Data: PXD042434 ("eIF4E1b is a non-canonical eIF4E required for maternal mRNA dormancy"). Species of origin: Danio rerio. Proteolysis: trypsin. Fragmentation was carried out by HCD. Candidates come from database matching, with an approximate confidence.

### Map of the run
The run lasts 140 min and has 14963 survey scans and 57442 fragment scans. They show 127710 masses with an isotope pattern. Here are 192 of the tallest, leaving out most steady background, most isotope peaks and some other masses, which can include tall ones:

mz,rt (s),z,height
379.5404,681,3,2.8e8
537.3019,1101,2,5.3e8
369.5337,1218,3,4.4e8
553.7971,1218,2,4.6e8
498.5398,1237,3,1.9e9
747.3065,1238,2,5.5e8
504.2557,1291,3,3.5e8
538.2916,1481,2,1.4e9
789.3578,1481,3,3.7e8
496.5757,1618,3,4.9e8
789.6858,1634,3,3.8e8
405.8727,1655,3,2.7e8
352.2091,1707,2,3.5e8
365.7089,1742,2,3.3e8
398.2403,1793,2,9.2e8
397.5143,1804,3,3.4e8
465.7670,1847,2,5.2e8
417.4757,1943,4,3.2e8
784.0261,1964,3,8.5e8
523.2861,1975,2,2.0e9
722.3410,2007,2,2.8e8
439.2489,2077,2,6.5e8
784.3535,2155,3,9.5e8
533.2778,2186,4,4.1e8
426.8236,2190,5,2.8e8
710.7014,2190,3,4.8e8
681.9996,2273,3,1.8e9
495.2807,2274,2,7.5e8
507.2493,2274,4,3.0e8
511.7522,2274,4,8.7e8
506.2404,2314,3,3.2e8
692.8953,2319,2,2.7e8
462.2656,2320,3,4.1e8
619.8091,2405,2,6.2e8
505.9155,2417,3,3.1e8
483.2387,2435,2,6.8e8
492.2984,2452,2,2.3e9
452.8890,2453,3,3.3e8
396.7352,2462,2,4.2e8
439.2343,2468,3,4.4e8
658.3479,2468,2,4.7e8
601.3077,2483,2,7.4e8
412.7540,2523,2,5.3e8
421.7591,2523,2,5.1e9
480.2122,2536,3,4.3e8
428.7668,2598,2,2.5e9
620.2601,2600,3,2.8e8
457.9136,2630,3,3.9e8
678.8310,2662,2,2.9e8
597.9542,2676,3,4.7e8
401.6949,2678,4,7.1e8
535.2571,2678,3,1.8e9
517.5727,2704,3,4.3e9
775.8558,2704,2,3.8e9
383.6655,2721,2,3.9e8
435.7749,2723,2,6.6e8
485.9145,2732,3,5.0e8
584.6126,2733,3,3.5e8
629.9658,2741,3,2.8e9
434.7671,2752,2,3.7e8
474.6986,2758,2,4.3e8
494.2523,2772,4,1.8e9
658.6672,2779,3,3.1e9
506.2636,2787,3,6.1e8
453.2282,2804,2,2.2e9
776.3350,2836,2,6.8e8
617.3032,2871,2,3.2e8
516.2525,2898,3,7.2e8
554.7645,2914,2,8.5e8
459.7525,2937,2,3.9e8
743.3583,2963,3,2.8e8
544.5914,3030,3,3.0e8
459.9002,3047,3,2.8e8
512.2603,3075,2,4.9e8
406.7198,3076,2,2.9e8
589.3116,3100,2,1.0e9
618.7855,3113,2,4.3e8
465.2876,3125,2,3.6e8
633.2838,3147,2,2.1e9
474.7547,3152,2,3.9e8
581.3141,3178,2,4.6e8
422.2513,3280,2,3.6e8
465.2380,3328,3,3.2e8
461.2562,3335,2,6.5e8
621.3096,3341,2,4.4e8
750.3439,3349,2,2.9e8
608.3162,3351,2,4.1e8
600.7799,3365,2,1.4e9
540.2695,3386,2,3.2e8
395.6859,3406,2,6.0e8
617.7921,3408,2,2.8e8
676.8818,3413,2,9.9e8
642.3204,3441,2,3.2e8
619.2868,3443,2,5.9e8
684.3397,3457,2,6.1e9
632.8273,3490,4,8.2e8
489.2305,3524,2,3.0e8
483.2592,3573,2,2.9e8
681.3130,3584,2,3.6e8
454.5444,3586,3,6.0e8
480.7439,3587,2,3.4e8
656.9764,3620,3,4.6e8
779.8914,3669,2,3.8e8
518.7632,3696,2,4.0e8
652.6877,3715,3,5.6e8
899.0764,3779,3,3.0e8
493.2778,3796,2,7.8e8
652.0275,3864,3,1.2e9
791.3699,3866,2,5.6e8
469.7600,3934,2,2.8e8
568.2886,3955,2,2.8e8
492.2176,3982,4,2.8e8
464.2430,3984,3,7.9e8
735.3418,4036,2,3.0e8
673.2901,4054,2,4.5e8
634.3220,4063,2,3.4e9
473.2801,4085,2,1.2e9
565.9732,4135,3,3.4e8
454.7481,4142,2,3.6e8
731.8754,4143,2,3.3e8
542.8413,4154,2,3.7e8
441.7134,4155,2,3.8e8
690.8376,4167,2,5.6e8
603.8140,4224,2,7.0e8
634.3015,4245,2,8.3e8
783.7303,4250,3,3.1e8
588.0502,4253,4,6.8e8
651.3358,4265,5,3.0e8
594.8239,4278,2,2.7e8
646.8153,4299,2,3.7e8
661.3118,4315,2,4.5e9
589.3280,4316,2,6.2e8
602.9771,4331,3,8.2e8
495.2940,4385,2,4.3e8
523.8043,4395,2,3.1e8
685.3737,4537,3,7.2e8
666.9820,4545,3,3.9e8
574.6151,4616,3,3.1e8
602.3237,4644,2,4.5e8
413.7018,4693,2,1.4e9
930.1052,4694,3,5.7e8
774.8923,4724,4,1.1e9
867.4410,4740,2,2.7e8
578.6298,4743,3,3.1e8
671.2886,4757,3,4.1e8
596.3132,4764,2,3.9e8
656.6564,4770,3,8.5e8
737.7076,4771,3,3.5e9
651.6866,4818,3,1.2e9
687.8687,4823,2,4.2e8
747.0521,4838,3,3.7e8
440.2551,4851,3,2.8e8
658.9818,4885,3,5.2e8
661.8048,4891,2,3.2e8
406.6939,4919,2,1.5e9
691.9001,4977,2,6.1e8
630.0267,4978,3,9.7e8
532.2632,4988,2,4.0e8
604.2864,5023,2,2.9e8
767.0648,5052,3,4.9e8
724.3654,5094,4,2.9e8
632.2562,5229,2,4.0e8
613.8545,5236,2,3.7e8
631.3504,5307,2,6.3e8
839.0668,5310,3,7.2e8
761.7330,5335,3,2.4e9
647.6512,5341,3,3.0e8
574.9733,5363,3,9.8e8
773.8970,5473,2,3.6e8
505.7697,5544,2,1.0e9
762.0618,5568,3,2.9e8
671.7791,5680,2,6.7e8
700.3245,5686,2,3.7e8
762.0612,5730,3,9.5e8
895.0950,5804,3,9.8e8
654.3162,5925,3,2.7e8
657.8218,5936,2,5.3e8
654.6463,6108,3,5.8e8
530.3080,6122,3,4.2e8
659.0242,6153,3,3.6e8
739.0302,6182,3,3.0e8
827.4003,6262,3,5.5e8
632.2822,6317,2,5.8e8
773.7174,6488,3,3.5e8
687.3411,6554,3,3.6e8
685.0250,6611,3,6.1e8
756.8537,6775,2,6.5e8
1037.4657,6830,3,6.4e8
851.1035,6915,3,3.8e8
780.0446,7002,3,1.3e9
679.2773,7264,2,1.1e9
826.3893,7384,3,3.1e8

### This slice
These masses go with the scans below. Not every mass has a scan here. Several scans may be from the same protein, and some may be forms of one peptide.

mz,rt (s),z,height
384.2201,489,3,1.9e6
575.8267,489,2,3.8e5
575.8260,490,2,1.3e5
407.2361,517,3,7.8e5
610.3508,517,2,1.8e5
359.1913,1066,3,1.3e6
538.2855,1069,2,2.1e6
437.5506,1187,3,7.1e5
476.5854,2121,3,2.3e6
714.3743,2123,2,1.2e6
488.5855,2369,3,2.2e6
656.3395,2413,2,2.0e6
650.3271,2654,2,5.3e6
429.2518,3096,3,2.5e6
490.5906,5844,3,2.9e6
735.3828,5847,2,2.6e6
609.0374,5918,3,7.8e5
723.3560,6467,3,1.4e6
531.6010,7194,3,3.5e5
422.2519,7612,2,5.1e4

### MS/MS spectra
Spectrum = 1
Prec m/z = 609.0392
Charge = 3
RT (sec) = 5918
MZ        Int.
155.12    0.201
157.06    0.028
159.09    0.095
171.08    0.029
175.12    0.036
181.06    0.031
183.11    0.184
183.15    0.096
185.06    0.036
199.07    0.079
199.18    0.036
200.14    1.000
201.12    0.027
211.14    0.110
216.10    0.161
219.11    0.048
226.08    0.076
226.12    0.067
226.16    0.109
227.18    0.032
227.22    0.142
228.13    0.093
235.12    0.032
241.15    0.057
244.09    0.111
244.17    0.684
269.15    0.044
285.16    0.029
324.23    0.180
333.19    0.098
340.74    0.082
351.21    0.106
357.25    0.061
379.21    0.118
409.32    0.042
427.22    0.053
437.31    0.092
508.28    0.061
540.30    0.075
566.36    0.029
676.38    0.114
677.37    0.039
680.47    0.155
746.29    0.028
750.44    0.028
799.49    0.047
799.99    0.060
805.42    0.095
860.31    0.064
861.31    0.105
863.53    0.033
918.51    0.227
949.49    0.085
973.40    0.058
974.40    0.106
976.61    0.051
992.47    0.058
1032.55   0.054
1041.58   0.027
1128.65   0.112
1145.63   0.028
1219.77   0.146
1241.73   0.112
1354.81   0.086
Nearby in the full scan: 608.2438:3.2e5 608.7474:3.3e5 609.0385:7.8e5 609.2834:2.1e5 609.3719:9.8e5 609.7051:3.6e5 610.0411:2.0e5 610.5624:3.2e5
Matched peaks: 244.17 is y2, 357.25 is y3, 680.47 is y6, 340.74 is y6^2, 1219.77 is y11, 799.49 is y15^2, 228.13 is b2, 285.16 is b3, 1032.55 is b10, 1145.63 is b11, 226.16 is y2-H2O, 200.14 is a2, 324.23 is int. IPL, 379.21 is int. GAIH, 427.22 is int. PSLE, 437.31 is int. IPLL, 540.30 is int. PSLEI, 799.99 is y15^2+i
Best match: NIGAIHPSLEIPLLIPK
Confidence: fairly confident
Lower-ranked matches: none found

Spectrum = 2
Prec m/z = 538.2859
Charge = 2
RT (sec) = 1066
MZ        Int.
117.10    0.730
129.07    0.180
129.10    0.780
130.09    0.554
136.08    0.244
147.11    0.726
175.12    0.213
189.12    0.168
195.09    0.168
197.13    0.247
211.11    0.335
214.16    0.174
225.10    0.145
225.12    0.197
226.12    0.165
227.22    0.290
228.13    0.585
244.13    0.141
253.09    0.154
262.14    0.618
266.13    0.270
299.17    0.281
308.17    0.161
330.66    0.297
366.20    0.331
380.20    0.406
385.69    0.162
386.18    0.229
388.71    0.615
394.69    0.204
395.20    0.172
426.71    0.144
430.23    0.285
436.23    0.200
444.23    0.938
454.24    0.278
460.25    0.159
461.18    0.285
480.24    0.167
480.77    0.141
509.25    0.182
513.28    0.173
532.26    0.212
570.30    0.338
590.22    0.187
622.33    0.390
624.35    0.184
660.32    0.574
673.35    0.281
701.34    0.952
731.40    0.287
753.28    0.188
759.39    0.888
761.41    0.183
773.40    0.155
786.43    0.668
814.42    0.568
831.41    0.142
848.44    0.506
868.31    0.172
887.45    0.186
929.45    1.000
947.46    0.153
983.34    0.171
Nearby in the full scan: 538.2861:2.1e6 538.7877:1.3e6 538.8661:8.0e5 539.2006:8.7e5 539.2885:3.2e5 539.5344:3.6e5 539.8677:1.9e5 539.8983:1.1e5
Matched peaks: 147.11 is y1, 262.14 is y2, 513.28 is b4, 570.30 is b5, 701.34 is b6, 814.42 is b7, 929.45 is b8, 129.10 is y1-H2O, 130.09 is y1-NH3, 244.13 is y2-H2O, 480.24 is y8-NH3^2, 673.35 is a6, 786.43 is a7
Best match: VRQEGMLDK
Confidence: leaning
Lower-ranked matches: VQREGMLDK (doubtful)

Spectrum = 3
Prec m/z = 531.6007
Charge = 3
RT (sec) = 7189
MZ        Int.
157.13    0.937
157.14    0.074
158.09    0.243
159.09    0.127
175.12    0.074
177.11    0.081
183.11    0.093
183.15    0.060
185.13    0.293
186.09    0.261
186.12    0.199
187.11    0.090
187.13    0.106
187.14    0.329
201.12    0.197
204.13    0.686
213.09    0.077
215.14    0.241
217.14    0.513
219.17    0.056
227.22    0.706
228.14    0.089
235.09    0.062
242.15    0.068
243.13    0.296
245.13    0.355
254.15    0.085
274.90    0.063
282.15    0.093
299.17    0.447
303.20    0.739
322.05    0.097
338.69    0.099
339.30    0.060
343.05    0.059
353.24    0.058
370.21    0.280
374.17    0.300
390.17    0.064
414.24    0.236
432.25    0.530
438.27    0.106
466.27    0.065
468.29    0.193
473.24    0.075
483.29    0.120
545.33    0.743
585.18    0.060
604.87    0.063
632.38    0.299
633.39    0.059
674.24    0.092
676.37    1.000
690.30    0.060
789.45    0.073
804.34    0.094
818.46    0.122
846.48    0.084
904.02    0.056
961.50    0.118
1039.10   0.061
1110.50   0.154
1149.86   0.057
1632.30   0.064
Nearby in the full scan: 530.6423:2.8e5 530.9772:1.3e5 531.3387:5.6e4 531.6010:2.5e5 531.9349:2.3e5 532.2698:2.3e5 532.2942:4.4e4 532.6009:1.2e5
Matched peaks: 204.13 is y2, 303.20 is y3, 432.25 is y4, 545.33 is y5, 676.37 is y6, 338.69 is y6^2, 789.45 is y7, 846.48 is y8, 961.50 is y9, 1110.50 is y10, 185.13 is b2, 299.17 is b3, 370.21 is b4, 483.29 is b5, 804.34 is b8, 186.12 is y2-H2O, 187.11 is y2-NH3, 414.24 is y4-H2O, 282.15 is b3-NH3, 466.27 is b5-NH3, 157.13 is a2, 158.09 is int. NA-CO, 186.09 is int. NA, 215.14 is int. LE-CO, 217.14 is int. LM-CO, 228.14 is int. LN, 243.13 is int. LE, 245.13 is int. LM, 322.05 is int. C[+45.9877]DG, 374.17 is int. MLE, 473.24 is int. MLEV
Best match: ALNALC[+45.9877]DGLMLEVGK
Confidence: fairly confident
Lower-ranked matches: none found

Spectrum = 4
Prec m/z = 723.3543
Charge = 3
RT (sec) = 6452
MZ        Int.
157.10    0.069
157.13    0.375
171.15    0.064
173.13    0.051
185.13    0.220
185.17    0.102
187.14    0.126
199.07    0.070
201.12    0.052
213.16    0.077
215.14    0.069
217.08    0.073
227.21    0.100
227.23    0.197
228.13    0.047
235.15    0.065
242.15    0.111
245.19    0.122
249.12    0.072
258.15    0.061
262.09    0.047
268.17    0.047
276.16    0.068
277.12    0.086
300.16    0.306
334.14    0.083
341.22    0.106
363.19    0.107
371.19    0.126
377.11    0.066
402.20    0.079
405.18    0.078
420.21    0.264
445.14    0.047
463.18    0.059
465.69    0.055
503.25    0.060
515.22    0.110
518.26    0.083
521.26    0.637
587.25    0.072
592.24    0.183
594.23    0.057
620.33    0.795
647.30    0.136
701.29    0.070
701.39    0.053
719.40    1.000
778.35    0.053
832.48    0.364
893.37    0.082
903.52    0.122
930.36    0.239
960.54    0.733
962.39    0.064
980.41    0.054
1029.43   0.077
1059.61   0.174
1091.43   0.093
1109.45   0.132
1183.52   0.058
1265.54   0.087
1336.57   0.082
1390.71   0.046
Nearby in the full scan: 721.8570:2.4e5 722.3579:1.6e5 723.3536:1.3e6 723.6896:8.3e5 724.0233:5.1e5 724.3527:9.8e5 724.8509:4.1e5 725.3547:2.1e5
Matched peaks: 276.16 is y2, 363.19 is y3, 420.21 is y4, 521.26 is y5, 620.33 is y6, 719.40 is y7, 832.48 is y8, 903.52 is y9, 960.54 is y10, 1059.61 is y11, 1390.71 is y14, 185.13 is b2, 300.16 is b3, 371.19 is b4, 518.26 is b5, 647.30 is b6, 778.35 is b7, 893.37 is b8, 980.41 is b9, 1109.45 is b10, 1265.54 is b12, 1336.57 is b13, 258.15 is y2-H2O, 402.20 is y4-H2O, 503.25 is y5-H2O, 701.39 is y7-H2O, 962.39 is b9-H2O, 157.13 is a2, 157.10 is int. VG, 173.13 is int. VT-CO, 185.17 is int. IV-CO, 199.07 is int. SE-H2O, 201.12 is int. VT, 213.16 is int. IV, 217.08 is int. SE, 228.13 is int. VGA, 242.15 is int. GAI, 249.12 is int. FE-CO, 277.12 is int. FE, 334.14 is int. DAF, 341.22 is int. VGAI, 463.18 is int. DAFE
Best match: ALDAFEMDSEVGAIVVTGSEK
Confidence: confident
Lower-ranked matches: none found

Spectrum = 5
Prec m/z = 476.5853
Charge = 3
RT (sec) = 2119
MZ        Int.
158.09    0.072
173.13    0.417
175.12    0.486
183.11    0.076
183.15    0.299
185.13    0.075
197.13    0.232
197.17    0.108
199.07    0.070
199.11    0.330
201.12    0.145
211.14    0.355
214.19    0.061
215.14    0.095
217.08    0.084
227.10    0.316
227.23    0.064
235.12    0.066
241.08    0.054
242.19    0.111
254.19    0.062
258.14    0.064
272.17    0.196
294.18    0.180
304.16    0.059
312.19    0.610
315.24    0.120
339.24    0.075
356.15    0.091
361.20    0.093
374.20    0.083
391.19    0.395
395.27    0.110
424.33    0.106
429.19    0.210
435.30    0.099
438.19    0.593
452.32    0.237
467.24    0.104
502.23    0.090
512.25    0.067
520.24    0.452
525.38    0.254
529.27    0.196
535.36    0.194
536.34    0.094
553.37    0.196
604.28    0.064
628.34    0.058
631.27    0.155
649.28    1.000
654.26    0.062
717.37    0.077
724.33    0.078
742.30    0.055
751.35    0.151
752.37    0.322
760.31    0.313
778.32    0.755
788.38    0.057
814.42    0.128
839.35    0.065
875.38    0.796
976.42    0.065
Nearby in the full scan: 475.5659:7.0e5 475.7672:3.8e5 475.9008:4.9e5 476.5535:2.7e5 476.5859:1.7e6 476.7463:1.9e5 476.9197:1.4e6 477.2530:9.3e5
Matched peaks: 175.12 is y1, 304.16 is y2, 391.19 is y3, 520.24 is y4, 649.28 is y5, 778.32 is y6, 875.38 is y7, 438.19 is y7^2, 976.42 is y8, 242.19 is b2, 339.24 is b3, 452.32 is b4, 553.37 is b5, 158.09 is y1-NH3, 502.23 is y4-H2O, 631.27 is y5-H2O, 760.31 is y6-H2O, 429.19 is y7-H2O^2, 435.30 is b4-NH3, 535.36 is b5-H2O, 536.34 is b5-NH3, 214.19 is a2, 424.33 is a4, 525.38 is a5, 183.15 is int. IP-CO, 197.13 is int. LT-H2O, 199.07 is int. ES-H2O, 199.11 is int. TP, 211.14 is int. IP, 215.14 is int. LT, 217.08 is int. ES, 227.10 is int. PE, 294.18 is int. PLT-H2O, 312.19 is int. PLT, 356.15 is int. PEE
Best match: KIPLTPEEESER
Confidence: confident
Lower-ranked matches: none found

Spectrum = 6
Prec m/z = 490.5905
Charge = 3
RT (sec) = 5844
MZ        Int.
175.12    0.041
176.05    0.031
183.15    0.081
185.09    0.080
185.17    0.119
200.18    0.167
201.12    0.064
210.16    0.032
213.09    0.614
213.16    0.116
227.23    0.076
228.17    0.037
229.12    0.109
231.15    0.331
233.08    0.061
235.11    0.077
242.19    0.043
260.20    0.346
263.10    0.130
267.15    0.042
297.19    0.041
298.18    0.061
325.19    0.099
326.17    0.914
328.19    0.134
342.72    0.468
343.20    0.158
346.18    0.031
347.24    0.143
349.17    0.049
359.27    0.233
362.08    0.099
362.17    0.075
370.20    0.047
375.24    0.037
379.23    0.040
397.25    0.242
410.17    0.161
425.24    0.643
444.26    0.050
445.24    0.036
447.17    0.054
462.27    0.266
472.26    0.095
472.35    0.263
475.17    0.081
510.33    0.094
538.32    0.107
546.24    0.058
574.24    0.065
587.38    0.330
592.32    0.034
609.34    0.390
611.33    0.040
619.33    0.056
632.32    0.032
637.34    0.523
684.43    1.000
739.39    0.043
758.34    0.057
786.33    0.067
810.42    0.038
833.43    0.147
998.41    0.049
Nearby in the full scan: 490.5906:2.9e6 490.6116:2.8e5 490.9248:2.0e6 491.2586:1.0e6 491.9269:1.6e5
Matched peaks: 260.20 is y2, 359.27 is y3, 472.35 is y4, 587.38 is y5, 684.43 is y6, 342.72 is y6^2, 833.43 is y7, 228.17 is b2, 343.20 is b3, 637.34 is b5, 786.33 is b6, 998.41 is b8, 242.19 is y2-H2O, 210.16 is b2-H2O, 325.19 is b3-H2O, 326.17 is b3-NH3, 472.26 is b4-H2O, 619.33 is b5-H2O, 200.18 is a2, 609.34 is a5, 758.34 is a6, 185.09 is int. PD-CO, 185.17 is int. IV-CO, 201.12 is int. DI-CO, 213.09 is int. PD, 213.16 is int. IV, 229.12 is int. DI, 235.11 is int. DF-CO, 263.10 is int. DF, 328.19 is int. DIV, 362.08 is int. C[+45.9877]PD, 362.17 is int. VDF, 410.17 is int. DFF, 425.24 is int. PDIV, 475.17 is int. C[+45.9877]PDI, 538.32 is int. PDIVI
Best match: KVDFFC[+45.9877]PDIVIK
Confidence: fairly confident
Lower-ranked matches: none found

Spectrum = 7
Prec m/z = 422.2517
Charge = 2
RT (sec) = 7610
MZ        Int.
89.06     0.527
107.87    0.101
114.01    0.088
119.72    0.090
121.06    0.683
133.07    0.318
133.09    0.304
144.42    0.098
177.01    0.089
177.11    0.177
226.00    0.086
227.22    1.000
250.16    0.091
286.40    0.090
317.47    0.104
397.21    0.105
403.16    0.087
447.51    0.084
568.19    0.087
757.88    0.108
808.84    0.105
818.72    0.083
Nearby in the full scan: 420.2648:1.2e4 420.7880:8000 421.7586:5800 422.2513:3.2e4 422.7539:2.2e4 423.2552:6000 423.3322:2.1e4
Matched peaks: no ion series assigned
Best match: unassigned

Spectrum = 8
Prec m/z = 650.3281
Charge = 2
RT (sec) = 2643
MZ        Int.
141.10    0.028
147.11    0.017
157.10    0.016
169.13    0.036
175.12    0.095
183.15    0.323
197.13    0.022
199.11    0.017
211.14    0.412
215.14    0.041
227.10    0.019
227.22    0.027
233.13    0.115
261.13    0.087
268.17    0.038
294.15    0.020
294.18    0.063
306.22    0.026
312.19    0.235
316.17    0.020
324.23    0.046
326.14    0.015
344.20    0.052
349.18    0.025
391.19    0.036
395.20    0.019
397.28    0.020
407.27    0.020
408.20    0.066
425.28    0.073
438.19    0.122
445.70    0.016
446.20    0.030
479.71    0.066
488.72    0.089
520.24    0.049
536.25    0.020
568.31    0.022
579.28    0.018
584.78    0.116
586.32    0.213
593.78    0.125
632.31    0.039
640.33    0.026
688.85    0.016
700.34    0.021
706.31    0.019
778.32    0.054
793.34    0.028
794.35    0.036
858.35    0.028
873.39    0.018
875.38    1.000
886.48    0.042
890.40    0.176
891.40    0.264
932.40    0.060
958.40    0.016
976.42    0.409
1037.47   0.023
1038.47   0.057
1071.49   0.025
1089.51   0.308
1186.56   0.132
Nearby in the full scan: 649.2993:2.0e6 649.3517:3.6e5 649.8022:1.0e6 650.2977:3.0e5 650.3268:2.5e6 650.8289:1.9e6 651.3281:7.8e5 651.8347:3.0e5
Compared with scan 5, the neutral mass is about 128.09 Da lighter. Recurring here: scan 5's y1, y3, y4, y6, y7, y7^2 and y8. Shifted by that mass: scan 5's b3 to 211.14 (b2 here), b4 to 324.23 (b3 here), b5 to 425.28 (b4 here).
Matched peaks: 175.12 is y1, 391.19 is y3, 520.24 is y4, 778.32 is y6, 875.38 is y7, 438.19 is y7^2, 976.42 is y8, 488.72 is y8^2, 1089.51 is y9, 1186.56 is y10, 593.78 is y10^2, 211.14 is b2, 324.23 is b3, 425.28 is b4, 858.35 is y7-NH3, 479.71 is y8-H2O^2, 1071.49 is y9-H2O, 536.25 is y9-H2O^2, 584.78 is y10-H2O^2, 306.22 is b3-H2O, 407.27 is b4-H2O, 183.15 is a2, 397.28 is a4, 197.13 is int. LT-H2O, 199.11 is int. TP, 215.14 is int. LT, 227.10 is int. PE, 294.18 is int. PLT-H2O, 312.19 is int. PLT
Best match: IPLTPEEESER
Confidence: confident
Lower-ranked matches: none found
Probable second peptide in the scan: M(ox)LFPSGGQDSSR/2 at m/z 649.30, with 261.13 is b2, 349.18 is y3, 408.20 is b3, 706.31 is y7, 793.34 is y8, 890.40 is y9, 1037.47 is y10

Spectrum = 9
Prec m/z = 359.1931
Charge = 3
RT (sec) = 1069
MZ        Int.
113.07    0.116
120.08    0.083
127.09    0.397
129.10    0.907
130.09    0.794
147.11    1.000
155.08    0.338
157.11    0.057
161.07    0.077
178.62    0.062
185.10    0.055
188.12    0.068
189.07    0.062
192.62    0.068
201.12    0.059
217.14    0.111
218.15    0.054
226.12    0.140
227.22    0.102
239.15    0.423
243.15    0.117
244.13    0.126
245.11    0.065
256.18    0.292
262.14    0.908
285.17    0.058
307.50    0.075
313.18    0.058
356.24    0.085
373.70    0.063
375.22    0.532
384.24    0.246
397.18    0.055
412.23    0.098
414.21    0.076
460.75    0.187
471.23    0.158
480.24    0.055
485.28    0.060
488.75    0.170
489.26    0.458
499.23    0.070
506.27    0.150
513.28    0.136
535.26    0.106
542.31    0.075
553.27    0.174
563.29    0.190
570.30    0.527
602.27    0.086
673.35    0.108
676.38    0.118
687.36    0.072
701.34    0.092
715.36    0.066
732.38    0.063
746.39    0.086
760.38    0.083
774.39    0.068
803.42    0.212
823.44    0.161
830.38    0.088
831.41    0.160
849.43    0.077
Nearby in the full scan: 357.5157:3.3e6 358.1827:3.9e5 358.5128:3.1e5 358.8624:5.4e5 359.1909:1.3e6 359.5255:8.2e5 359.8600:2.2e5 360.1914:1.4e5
Matched peaks: 147.11 is y1, 262.14 is y2, 375.22 is y3, 188.12 is y3^2, 506.27 is y4, 563.29 is y5, 488.75 is y8^2, 256.18 is b2, 384.24 is b3, 192.62 is b3^2, 513.28 is b4, 570.30 is b5, 701.34 is b6, 129.10 is y1-H2O, 130.09 is y1-NH3, 244.13 is y2-H2O, 245.11 is y2-NH3, 239.15 is b2-NH3, 120.08 is b2-NH3^2, 553.27 is b5-NH3, 356.24 is a3, 485.28 is a4, 542.31 is a5, 673.35 is a6, 161.07 is int. GM-CO, 189.07 is int. GM, 285.17 is int. RQ, 414.21 is int. RQE, 471.23 is int. RQEG
Best match: VRQEGMLDK
Confidence: fairly confident
Lower-ranked matches: none found

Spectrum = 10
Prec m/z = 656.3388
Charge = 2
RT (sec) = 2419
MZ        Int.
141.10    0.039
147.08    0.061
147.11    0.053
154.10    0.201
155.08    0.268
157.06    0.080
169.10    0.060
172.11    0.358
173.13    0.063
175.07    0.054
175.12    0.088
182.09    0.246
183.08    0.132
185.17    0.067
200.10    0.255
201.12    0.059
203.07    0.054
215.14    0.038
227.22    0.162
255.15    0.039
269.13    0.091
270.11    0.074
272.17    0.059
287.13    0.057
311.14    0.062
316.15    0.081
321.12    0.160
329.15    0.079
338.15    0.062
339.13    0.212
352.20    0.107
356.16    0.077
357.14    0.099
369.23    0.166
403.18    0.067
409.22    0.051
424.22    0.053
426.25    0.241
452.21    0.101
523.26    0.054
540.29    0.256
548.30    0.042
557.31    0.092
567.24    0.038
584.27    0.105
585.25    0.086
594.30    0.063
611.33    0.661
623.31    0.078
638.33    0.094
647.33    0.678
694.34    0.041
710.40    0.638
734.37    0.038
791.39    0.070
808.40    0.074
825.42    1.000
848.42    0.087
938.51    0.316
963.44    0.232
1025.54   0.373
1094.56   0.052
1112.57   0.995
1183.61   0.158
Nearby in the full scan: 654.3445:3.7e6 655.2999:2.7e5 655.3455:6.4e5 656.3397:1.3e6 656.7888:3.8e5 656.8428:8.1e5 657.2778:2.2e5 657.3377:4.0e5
Matched peaks: 175.12 is y1, 272.17 is y2, 369.23 is y3, 426.25 is y4, 540.29 is y5, 611.33 is y6, 710.40 is y7, 825.42 is y8, 938.51 is y9, 1025.54 is y10, 1112.57 is y11, 1183.61 is y12, 200.10 is b2, 287.13 is b3, 255.15 is y2-NH3, 352.20 is y3-NH3, 409.22 is y4-NH3, 523.26 is y5-NH3, 594.30 is y6-NH3, 808.40 is y8-NH3, 1094.56 is y11-H2O, 182.09 is b2-H2O, 183.08 is b2-NH3, 269.13 is b3-H2O, 270.11 is b3-NH3, 356.16 is b4-H2O, 357.14 is b4-NH3, 584.27 is b6-H2O, 585.25 is b6-NH3, 172.11 is a2, 647.33 is prec-H2O^2, 147.08 is int. SS-CO, 155.08 is int. GP, 157.06 is int. SS-H2O, 173.13 is int. SL-CO, 175.07 is int. SS, 201.12 is int. SL, 316.15 is int. SLD, 403.18 is int. SSLD
Best match: QASSLDVANGPPR
Confidence: confident
Lower-ranked matches: none found

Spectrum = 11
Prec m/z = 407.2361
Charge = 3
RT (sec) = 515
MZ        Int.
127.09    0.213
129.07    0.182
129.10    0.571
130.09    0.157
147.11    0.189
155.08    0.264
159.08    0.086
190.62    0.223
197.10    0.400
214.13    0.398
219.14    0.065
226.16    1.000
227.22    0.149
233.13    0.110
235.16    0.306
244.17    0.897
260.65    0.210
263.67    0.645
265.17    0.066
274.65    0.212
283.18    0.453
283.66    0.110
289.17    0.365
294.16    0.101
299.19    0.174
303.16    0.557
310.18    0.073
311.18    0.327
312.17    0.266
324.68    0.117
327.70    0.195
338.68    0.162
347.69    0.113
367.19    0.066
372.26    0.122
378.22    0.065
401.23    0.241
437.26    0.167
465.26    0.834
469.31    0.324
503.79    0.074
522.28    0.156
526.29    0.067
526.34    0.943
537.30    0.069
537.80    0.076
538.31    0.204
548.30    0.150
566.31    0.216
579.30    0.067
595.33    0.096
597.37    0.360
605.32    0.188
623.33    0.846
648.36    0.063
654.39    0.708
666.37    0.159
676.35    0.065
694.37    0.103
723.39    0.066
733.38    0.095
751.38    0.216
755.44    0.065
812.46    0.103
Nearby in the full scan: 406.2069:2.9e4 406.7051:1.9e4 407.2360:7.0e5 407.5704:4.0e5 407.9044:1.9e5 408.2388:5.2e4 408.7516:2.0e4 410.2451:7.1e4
Matched peaks: 147.11 is y1, 244.17 is y2, 372.26 is y3, 469.31 is y4, 235.16 is y4^2, 526.34 is y5, 263.67 is y5^2, 597.37 is y6, 299.19 is y6^2, 654.39 is y7, 327.70 is y7^2, 755.44 is y8, 378.22 is y8^2, 812.46 is y9, 503.79 is y11^2, 214.13 is b2, 311.18 is b3, 465.26 is b5, 233.13 is b5^2, 566.31 is b6, 283.66 is b6^2, 623.33 is b7, 312.17 is b7^2, 694.37 is b8, 347.69 is b8^2, 751.38 is b9, 537.30 is b12^2, 129.10 is y1-H2O, 130.09 is y1-NH3, 226.16 is y2-H2O, 197.10 is b2-NH3, 294.16 is b3-NH3, 548.30 is b6-H2O, 274.65 is b6-H2O^2, 605.32 is b7-H2O, 303.16 is b7-H2O^2, 676.35 is b8-H2O, 338.68 is b8-H2O^2, 733.38 is b9-H2O, 367.19 is b9-H2O^2, 437.26 is a5, 538.31 is a6, 595.33 is a7, 666.37 is a8, 723.39 is a9, 401.23 is prec-H2O^3, 127.09 is int. PG-CO, 129.07 is int. GA, 155.08 is int. PG, 159.08 is int. GT, 283.18 is int. GPK, 537.80 is b12^2+i
Best match: GRPPGTGAGPKPK
Confidence: confident
Lower-ranked matches: none found

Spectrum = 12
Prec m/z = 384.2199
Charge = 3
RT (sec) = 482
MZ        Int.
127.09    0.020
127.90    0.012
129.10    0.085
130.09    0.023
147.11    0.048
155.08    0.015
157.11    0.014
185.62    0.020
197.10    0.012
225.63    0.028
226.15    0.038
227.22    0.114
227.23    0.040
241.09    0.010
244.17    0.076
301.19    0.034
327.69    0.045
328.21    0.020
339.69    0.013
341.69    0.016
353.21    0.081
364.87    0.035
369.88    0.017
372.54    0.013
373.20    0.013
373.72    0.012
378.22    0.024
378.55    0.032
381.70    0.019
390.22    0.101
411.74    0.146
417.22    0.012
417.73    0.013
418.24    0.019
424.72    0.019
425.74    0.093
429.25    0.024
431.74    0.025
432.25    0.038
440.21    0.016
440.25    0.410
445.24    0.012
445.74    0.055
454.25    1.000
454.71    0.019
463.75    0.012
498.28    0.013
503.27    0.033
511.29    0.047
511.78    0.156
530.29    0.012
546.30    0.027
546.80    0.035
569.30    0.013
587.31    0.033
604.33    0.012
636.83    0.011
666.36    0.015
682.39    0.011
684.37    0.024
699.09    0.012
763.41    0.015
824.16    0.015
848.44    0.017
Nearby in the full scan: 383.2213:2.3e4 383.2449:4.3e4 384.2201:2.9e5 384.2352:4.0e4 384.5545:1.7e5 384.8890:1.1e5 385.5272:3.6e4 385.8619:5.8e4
Matched peaks: 147.11 is y1, 244.17 is y2, 301.19 is y3, 429.25 is y5, 530.29 is y6, 587.31 is y7, 684.37 is y8, 185.62 is b3^2, 390.22 is b8^2, 425.74 is b9^2, 454.25 is b10^2, 129.10 is y1-H2O, 130.09 is y1-NH3, 226.15 is y2-H2O, 569.30 is y7-H2O, 666.36 is y8-H2O, 763.41 is y9-H2O, 197.10 is b2-NH3, 353.21 is b3-NH3, 225.63 is b4-NH3^2, 604.33 is b6-NH3, 381.70 is b8-NH3^2, 417.22 is b9-NH3^2, 445.24 is b10-H2O^2, 445.74 is b10-NH3^2, 378.22 is prec-H2O^3, 378.55 is prec-NH3^3, 127.09 is int. PG-CO, 155.08 is int. PG
Best match: RGRPPGTGAGPK
Confidence: confident
Lower-ranked matches: none found

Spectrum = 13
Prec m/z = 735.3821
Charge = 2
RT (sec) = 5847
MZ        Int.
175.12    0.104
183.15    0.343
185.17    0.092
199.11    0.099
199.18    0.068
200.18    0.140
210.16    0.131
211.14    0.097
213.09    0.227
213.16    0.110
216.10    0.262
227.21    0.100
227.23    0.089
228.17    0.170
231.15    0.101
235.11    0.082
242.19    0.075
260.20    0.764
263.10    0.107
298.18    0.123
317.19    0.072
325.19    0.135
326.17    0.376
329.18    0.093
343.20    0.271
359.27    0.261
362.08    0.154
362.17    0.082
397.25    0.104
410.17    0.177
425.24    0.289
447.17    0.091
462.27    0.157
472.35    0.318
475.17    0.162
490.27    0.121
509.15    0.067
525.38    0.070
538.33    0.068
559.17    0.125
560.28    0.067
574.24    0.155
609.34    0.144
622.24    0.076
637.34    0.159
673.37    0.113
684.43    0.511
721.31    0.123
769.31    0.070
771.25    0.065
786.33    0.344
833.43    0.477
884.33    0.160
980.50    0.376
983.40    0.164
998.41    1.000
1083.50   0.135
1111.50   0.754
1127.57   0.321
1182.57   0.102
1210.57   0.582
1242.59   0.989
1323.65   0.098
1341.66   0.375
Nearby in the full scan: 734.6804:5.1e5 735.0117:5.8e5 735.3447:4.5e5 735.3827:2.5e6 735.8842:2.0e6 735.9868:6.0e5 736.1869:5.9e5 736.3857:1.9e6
The same neutral mass as scan 6, in a different charge state and at about the same time. Recurring here: that scan's b5, b6, b8, y2, y3, y4, y6 and y7.
Matched peaks: 260.20 is y2, 359.27 is y3, 472.35 is y4, 684.43 is y6, 833.43 is y7, 980.50 is y8, 1127.57 is y9, 1242.59 is y10, 1341.66 is y11, 228.17 is b2, 343.20 is b3, 490.27 is b4, 637.34 is b5, 786.33 is b6, 998.41 is b8, 1111.50 is b9, 1210.57 is b10, 1323.65 is b11, 242.19 is y2-H2O, 210.16 is b2-H2O, 211.14 is b2-NH3, 325.19 is b3-H2O, 326.17 is b3-NH3, 769.31 is b6-NH3, 200.18 is a2, 462.27 is a4, 609.34 is a5, 1083.50 is a9, 1182.57 is a10, 185.17 is int. IV-CO, 213.09 is int. PD, 213.16 is int. IV, 235.11 is int. DF-CO, 263.10 is int. DF, 362.08 is int. C[+45.9877]PD, 362.17 is int. VDF, 410.17 is int. DFF, 425.24 is int. PDIV, 475.17 is int. C[+45.9877]PDI, 509.15 is int. FC[+45.9877]PD, 538.33 is int. PDIVI, 559.17 is int. DFFC[+45.9877]
Best match: KVDFFC[+45.9877]PDIVIK
Confidence: fairly confident
Lower-ranked matches: none found

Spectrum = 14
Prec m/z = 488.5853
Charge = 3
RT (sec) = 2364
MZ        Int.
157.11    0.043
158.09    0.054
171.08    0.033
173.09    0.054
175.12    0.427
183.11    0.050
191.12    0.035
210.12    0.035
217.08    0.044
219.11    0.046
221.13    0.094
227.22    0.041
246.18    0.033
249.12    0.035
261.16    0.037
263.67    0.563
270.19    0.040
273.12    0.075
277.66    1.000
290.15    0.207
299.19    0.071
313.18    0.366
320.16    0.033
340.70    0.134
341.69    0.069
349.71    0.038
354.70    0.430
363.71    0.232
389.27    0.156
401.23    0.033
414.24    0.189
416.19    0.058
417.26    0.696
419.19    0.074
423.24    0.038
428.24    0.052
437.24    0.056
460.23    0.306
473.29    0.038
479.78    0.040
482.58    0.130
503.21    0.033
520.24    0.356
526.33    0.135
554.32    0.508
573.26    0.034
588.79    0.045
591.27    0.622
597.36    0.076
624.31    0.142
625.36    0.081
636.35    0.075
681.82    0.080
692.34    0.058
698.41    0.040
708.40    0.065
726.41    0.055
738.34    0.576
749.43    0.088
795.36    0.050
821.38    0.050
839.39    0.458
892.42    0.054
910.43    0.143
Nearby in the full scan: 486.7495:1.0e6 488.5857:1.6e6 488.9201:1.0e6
Matched peaks: 175.12 is y1, 290.15 is y2, 419.19 is y3, 520.24 is y4, 591.27 is y5, 738.34 is y6, 839.39 is y7, 910.43 is y8, 270.19 is b2, 417.26 is b3, 554.32 is b4, 277.66 is b4^2, 625.36 is b5, 313.18 is b5^2, 726.41 is b6, 363.71 is b6^2, 437.24 is b7^2, 157.11 is y1-H2O, 158.09 is y1-NH3, 273.12 is y2-NH3, 503.21 is y4-NH3, 573.26 is y5-H2O, 821.38 is y7-H2O, 892.42 is y8-H2O, 708.40 is b6-H2O, 354.70 is b6-H2O^2, 428.24 is b7-H2O^2, 389.27 is a3, 526.33 is a4, 597.36 is a5, 698.41 is a6, 482.58 is prec-H2O^3, 173.09 is int. AT, 191.12 is int. FA-CO, 219.11 is int. FA, 221.13 is int. TF-CO, 249.12 is int. TF, 320.16 is int. ATF
Best match: RLFHATFATEDR
Confidence: confident
Lower-ranked matches: none found

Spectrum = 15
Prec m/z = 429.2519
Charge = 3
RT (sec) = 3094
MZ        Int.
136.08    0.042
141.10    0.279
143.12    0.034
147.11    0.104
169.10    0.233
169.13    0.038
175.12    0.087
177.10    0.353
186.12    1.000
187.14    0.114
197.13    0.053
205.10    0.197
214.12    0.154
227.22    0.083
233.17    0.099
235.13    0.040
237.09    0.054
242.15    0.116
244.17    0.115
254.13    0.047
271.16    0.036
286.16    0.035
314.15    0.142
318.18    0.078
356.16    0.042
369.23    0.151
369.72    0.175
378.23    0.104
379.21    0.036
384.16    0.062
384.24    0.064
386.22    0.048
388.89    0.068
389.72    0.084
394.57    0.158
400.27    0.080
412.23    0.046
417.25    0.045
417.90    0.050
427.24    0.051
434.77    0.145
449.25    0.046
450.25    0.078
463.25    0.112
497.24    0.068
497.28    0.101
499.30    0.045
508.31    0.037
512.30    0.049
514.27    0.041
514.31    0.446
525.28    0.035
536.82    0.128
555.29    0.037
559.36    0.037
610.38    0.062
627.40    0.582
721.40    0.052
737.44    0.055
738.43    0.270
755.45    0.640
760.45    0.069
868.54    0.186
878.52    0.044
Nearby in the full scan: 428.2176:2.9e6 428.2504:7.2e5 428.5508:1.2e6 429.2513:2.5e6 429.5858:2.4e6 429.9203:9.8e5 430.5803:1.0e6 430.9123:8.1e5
Matched peaks: 147.11 is y1, 244.17 is y2, 400.27 is y3, 514.31 is y4, 627.40 is y5, 755.45 is y6, 378.23 is y6^2, 868.54 is y7, 434.77 is y7^2, 508.31 is y8^2, 536.82 is y9^2, 214.12 is b2, 497.28 is y4-NH3, 738.43 is y6-NH3, 369.72 is y6-NH3^2, 514.27 is b5-NH3, 186.12 is a2, 177.10 is int. GF-CO, 205.10 is int. GF, 242.15 is int. IQ, 318.18 is int. GFI, 384.24 is int. LNR, 417.25 is int. VGFI, 512.30 is int. QLNR
Best match: NVGFIQLNRPK
Confidence: confident
Lower-ranked matches: none found

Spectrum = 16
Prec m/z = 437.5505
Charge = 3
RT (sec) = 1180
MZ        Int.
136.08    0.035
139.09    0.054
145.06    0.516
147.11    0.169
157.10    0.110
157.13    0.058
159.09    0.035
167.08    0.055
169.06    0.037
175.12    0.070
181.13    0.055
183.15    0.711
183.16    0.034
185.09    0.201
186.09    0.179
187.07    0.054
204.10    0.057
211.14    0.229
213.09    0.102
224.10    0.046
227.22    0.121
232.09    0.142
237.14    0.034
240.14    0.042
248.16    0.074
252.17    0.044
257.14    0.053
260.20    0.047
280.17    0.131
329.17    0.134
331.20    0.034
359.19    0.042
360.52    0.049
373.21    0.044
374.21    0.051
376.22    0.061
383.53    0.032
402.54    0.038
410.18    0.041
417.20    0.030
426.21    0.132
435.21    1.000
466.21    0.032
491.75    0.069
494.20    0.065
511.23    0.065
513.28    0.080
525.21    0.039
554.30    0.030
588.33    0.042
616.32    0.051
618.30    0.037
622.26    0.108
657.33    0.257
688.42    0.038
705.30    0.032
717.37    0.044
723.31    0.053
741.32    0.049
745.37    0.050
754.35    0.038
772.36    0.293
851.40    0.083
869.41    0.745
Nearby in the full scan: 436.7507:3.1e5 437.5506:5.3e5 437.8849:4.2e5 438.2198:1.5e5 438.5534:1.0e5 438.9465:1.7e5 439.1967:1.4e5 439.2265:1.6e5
Matched peaks: 147.11 is y1, 248.16 is y2, 376.22 is y3, 513.28 is y4, 257.14 is y4^2, 657.33 is y6, 329.17 is y6^2, 772.36 is y7, 869.41 is y8, 435.21 is y8^2, 491.75 is y9^2, 360.52 is y10^3, 145.06 is b2, 232.09 is b3, 359.19 is y3-NH3, 754.35 is y7-H2O, 851.40 is y8-H2O, 426.21 is y8-H2O^2, 204.10 is a3, 157.10 is int. SP-CO, 167.08 is int. SP-H2O, 183.15 is int. PL-CO, 185.09 is int. SP, 211.14 is int. PL, 213.09 is int. PN(deam), 410.18 is int. GSHQ, 494.20 is int. PN(deam)GSH, 622.26 is int. PN(deam)GSHQ
Best match: SGSPLPN(deam)GSHQTK
Confidence: confident
Lower-ranked matches: none found

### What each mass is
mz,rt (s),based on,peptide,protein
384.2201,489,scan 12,RGRPPGTGAGPK,si:ch211-288g17.3
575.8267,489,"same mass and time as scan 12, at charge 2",RGRPPGTGAGPK,si:ch211-288g17.3
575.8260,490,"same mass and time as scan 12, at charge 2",RGRPPGTGAGPK,si:ch211-288g17.3
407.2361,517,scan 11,GRPPGTGAGPKPK,si:ch211-288g17.3
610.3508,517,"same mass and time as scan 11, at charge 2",GRPPGTGAGPKPK,si:ch211-288g17.3
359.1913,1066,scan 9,VRQEGMLDK,si:ch211-288g17.3
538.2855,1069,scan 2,VRQEGMLDK (uncertain),"si:ch211-288g17.3, if the peptide is right"
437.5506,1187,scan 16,SGSPLPN(deam)GSHQTK,si:ch211-288g17.3
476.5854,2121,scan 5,KIPLTPEEESER,si:ch211-288g17.3
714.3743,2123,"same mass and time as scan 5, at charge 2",KIPLTPEEESER,si:ch211-288g17.3
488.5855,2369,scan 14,RLFHATFATEDR,echs1
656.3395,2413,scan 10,QASSLDVANGPPR,si:ch211-288g17.3
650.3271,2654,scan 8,IPLTPEEESER,si:ch211-288g17.3
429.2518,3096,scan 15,NVGFIQLNRPK,echs1
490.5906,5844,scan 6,KVDFFC[+45.9877]PDIVIK,si:ch211-288g17.3
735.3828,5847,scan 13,KVDFFC[+45.9877]PDIVIK,si:ch211-288g17.3
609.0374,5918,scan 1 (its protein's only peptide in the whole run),NIGAIHPSLEIPLLIPK,prpsap2 (rests on one peptide)
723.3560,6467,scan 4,ALDAFEMDSEVGAIVVTGSEK,echs1
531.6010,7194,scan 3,ALNALC[+45.9877]DGLMLEVGK,echs1
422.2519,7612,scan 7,not assigned,-

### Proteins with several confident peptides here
- Scans 3, 4, 14 and 15: 4 peptides of Enoyl-CoA hydratase, mitochondrial (echs1, Q7ZZ04). These scans cover residues 47-93 and 262-273 of its 291 residues.
- Scans 5, 6, 8, 9, 10, 11, 12, 13 and 16: 8 peptides of Chromosomal protein D1 (si:ch211-288g17.3, A3KPI6). These scans cover residues 8-20, 49-60, 80-91, 142-154, 210-223 and 292-300 of its 378 residues. Scan 2 may belong here too.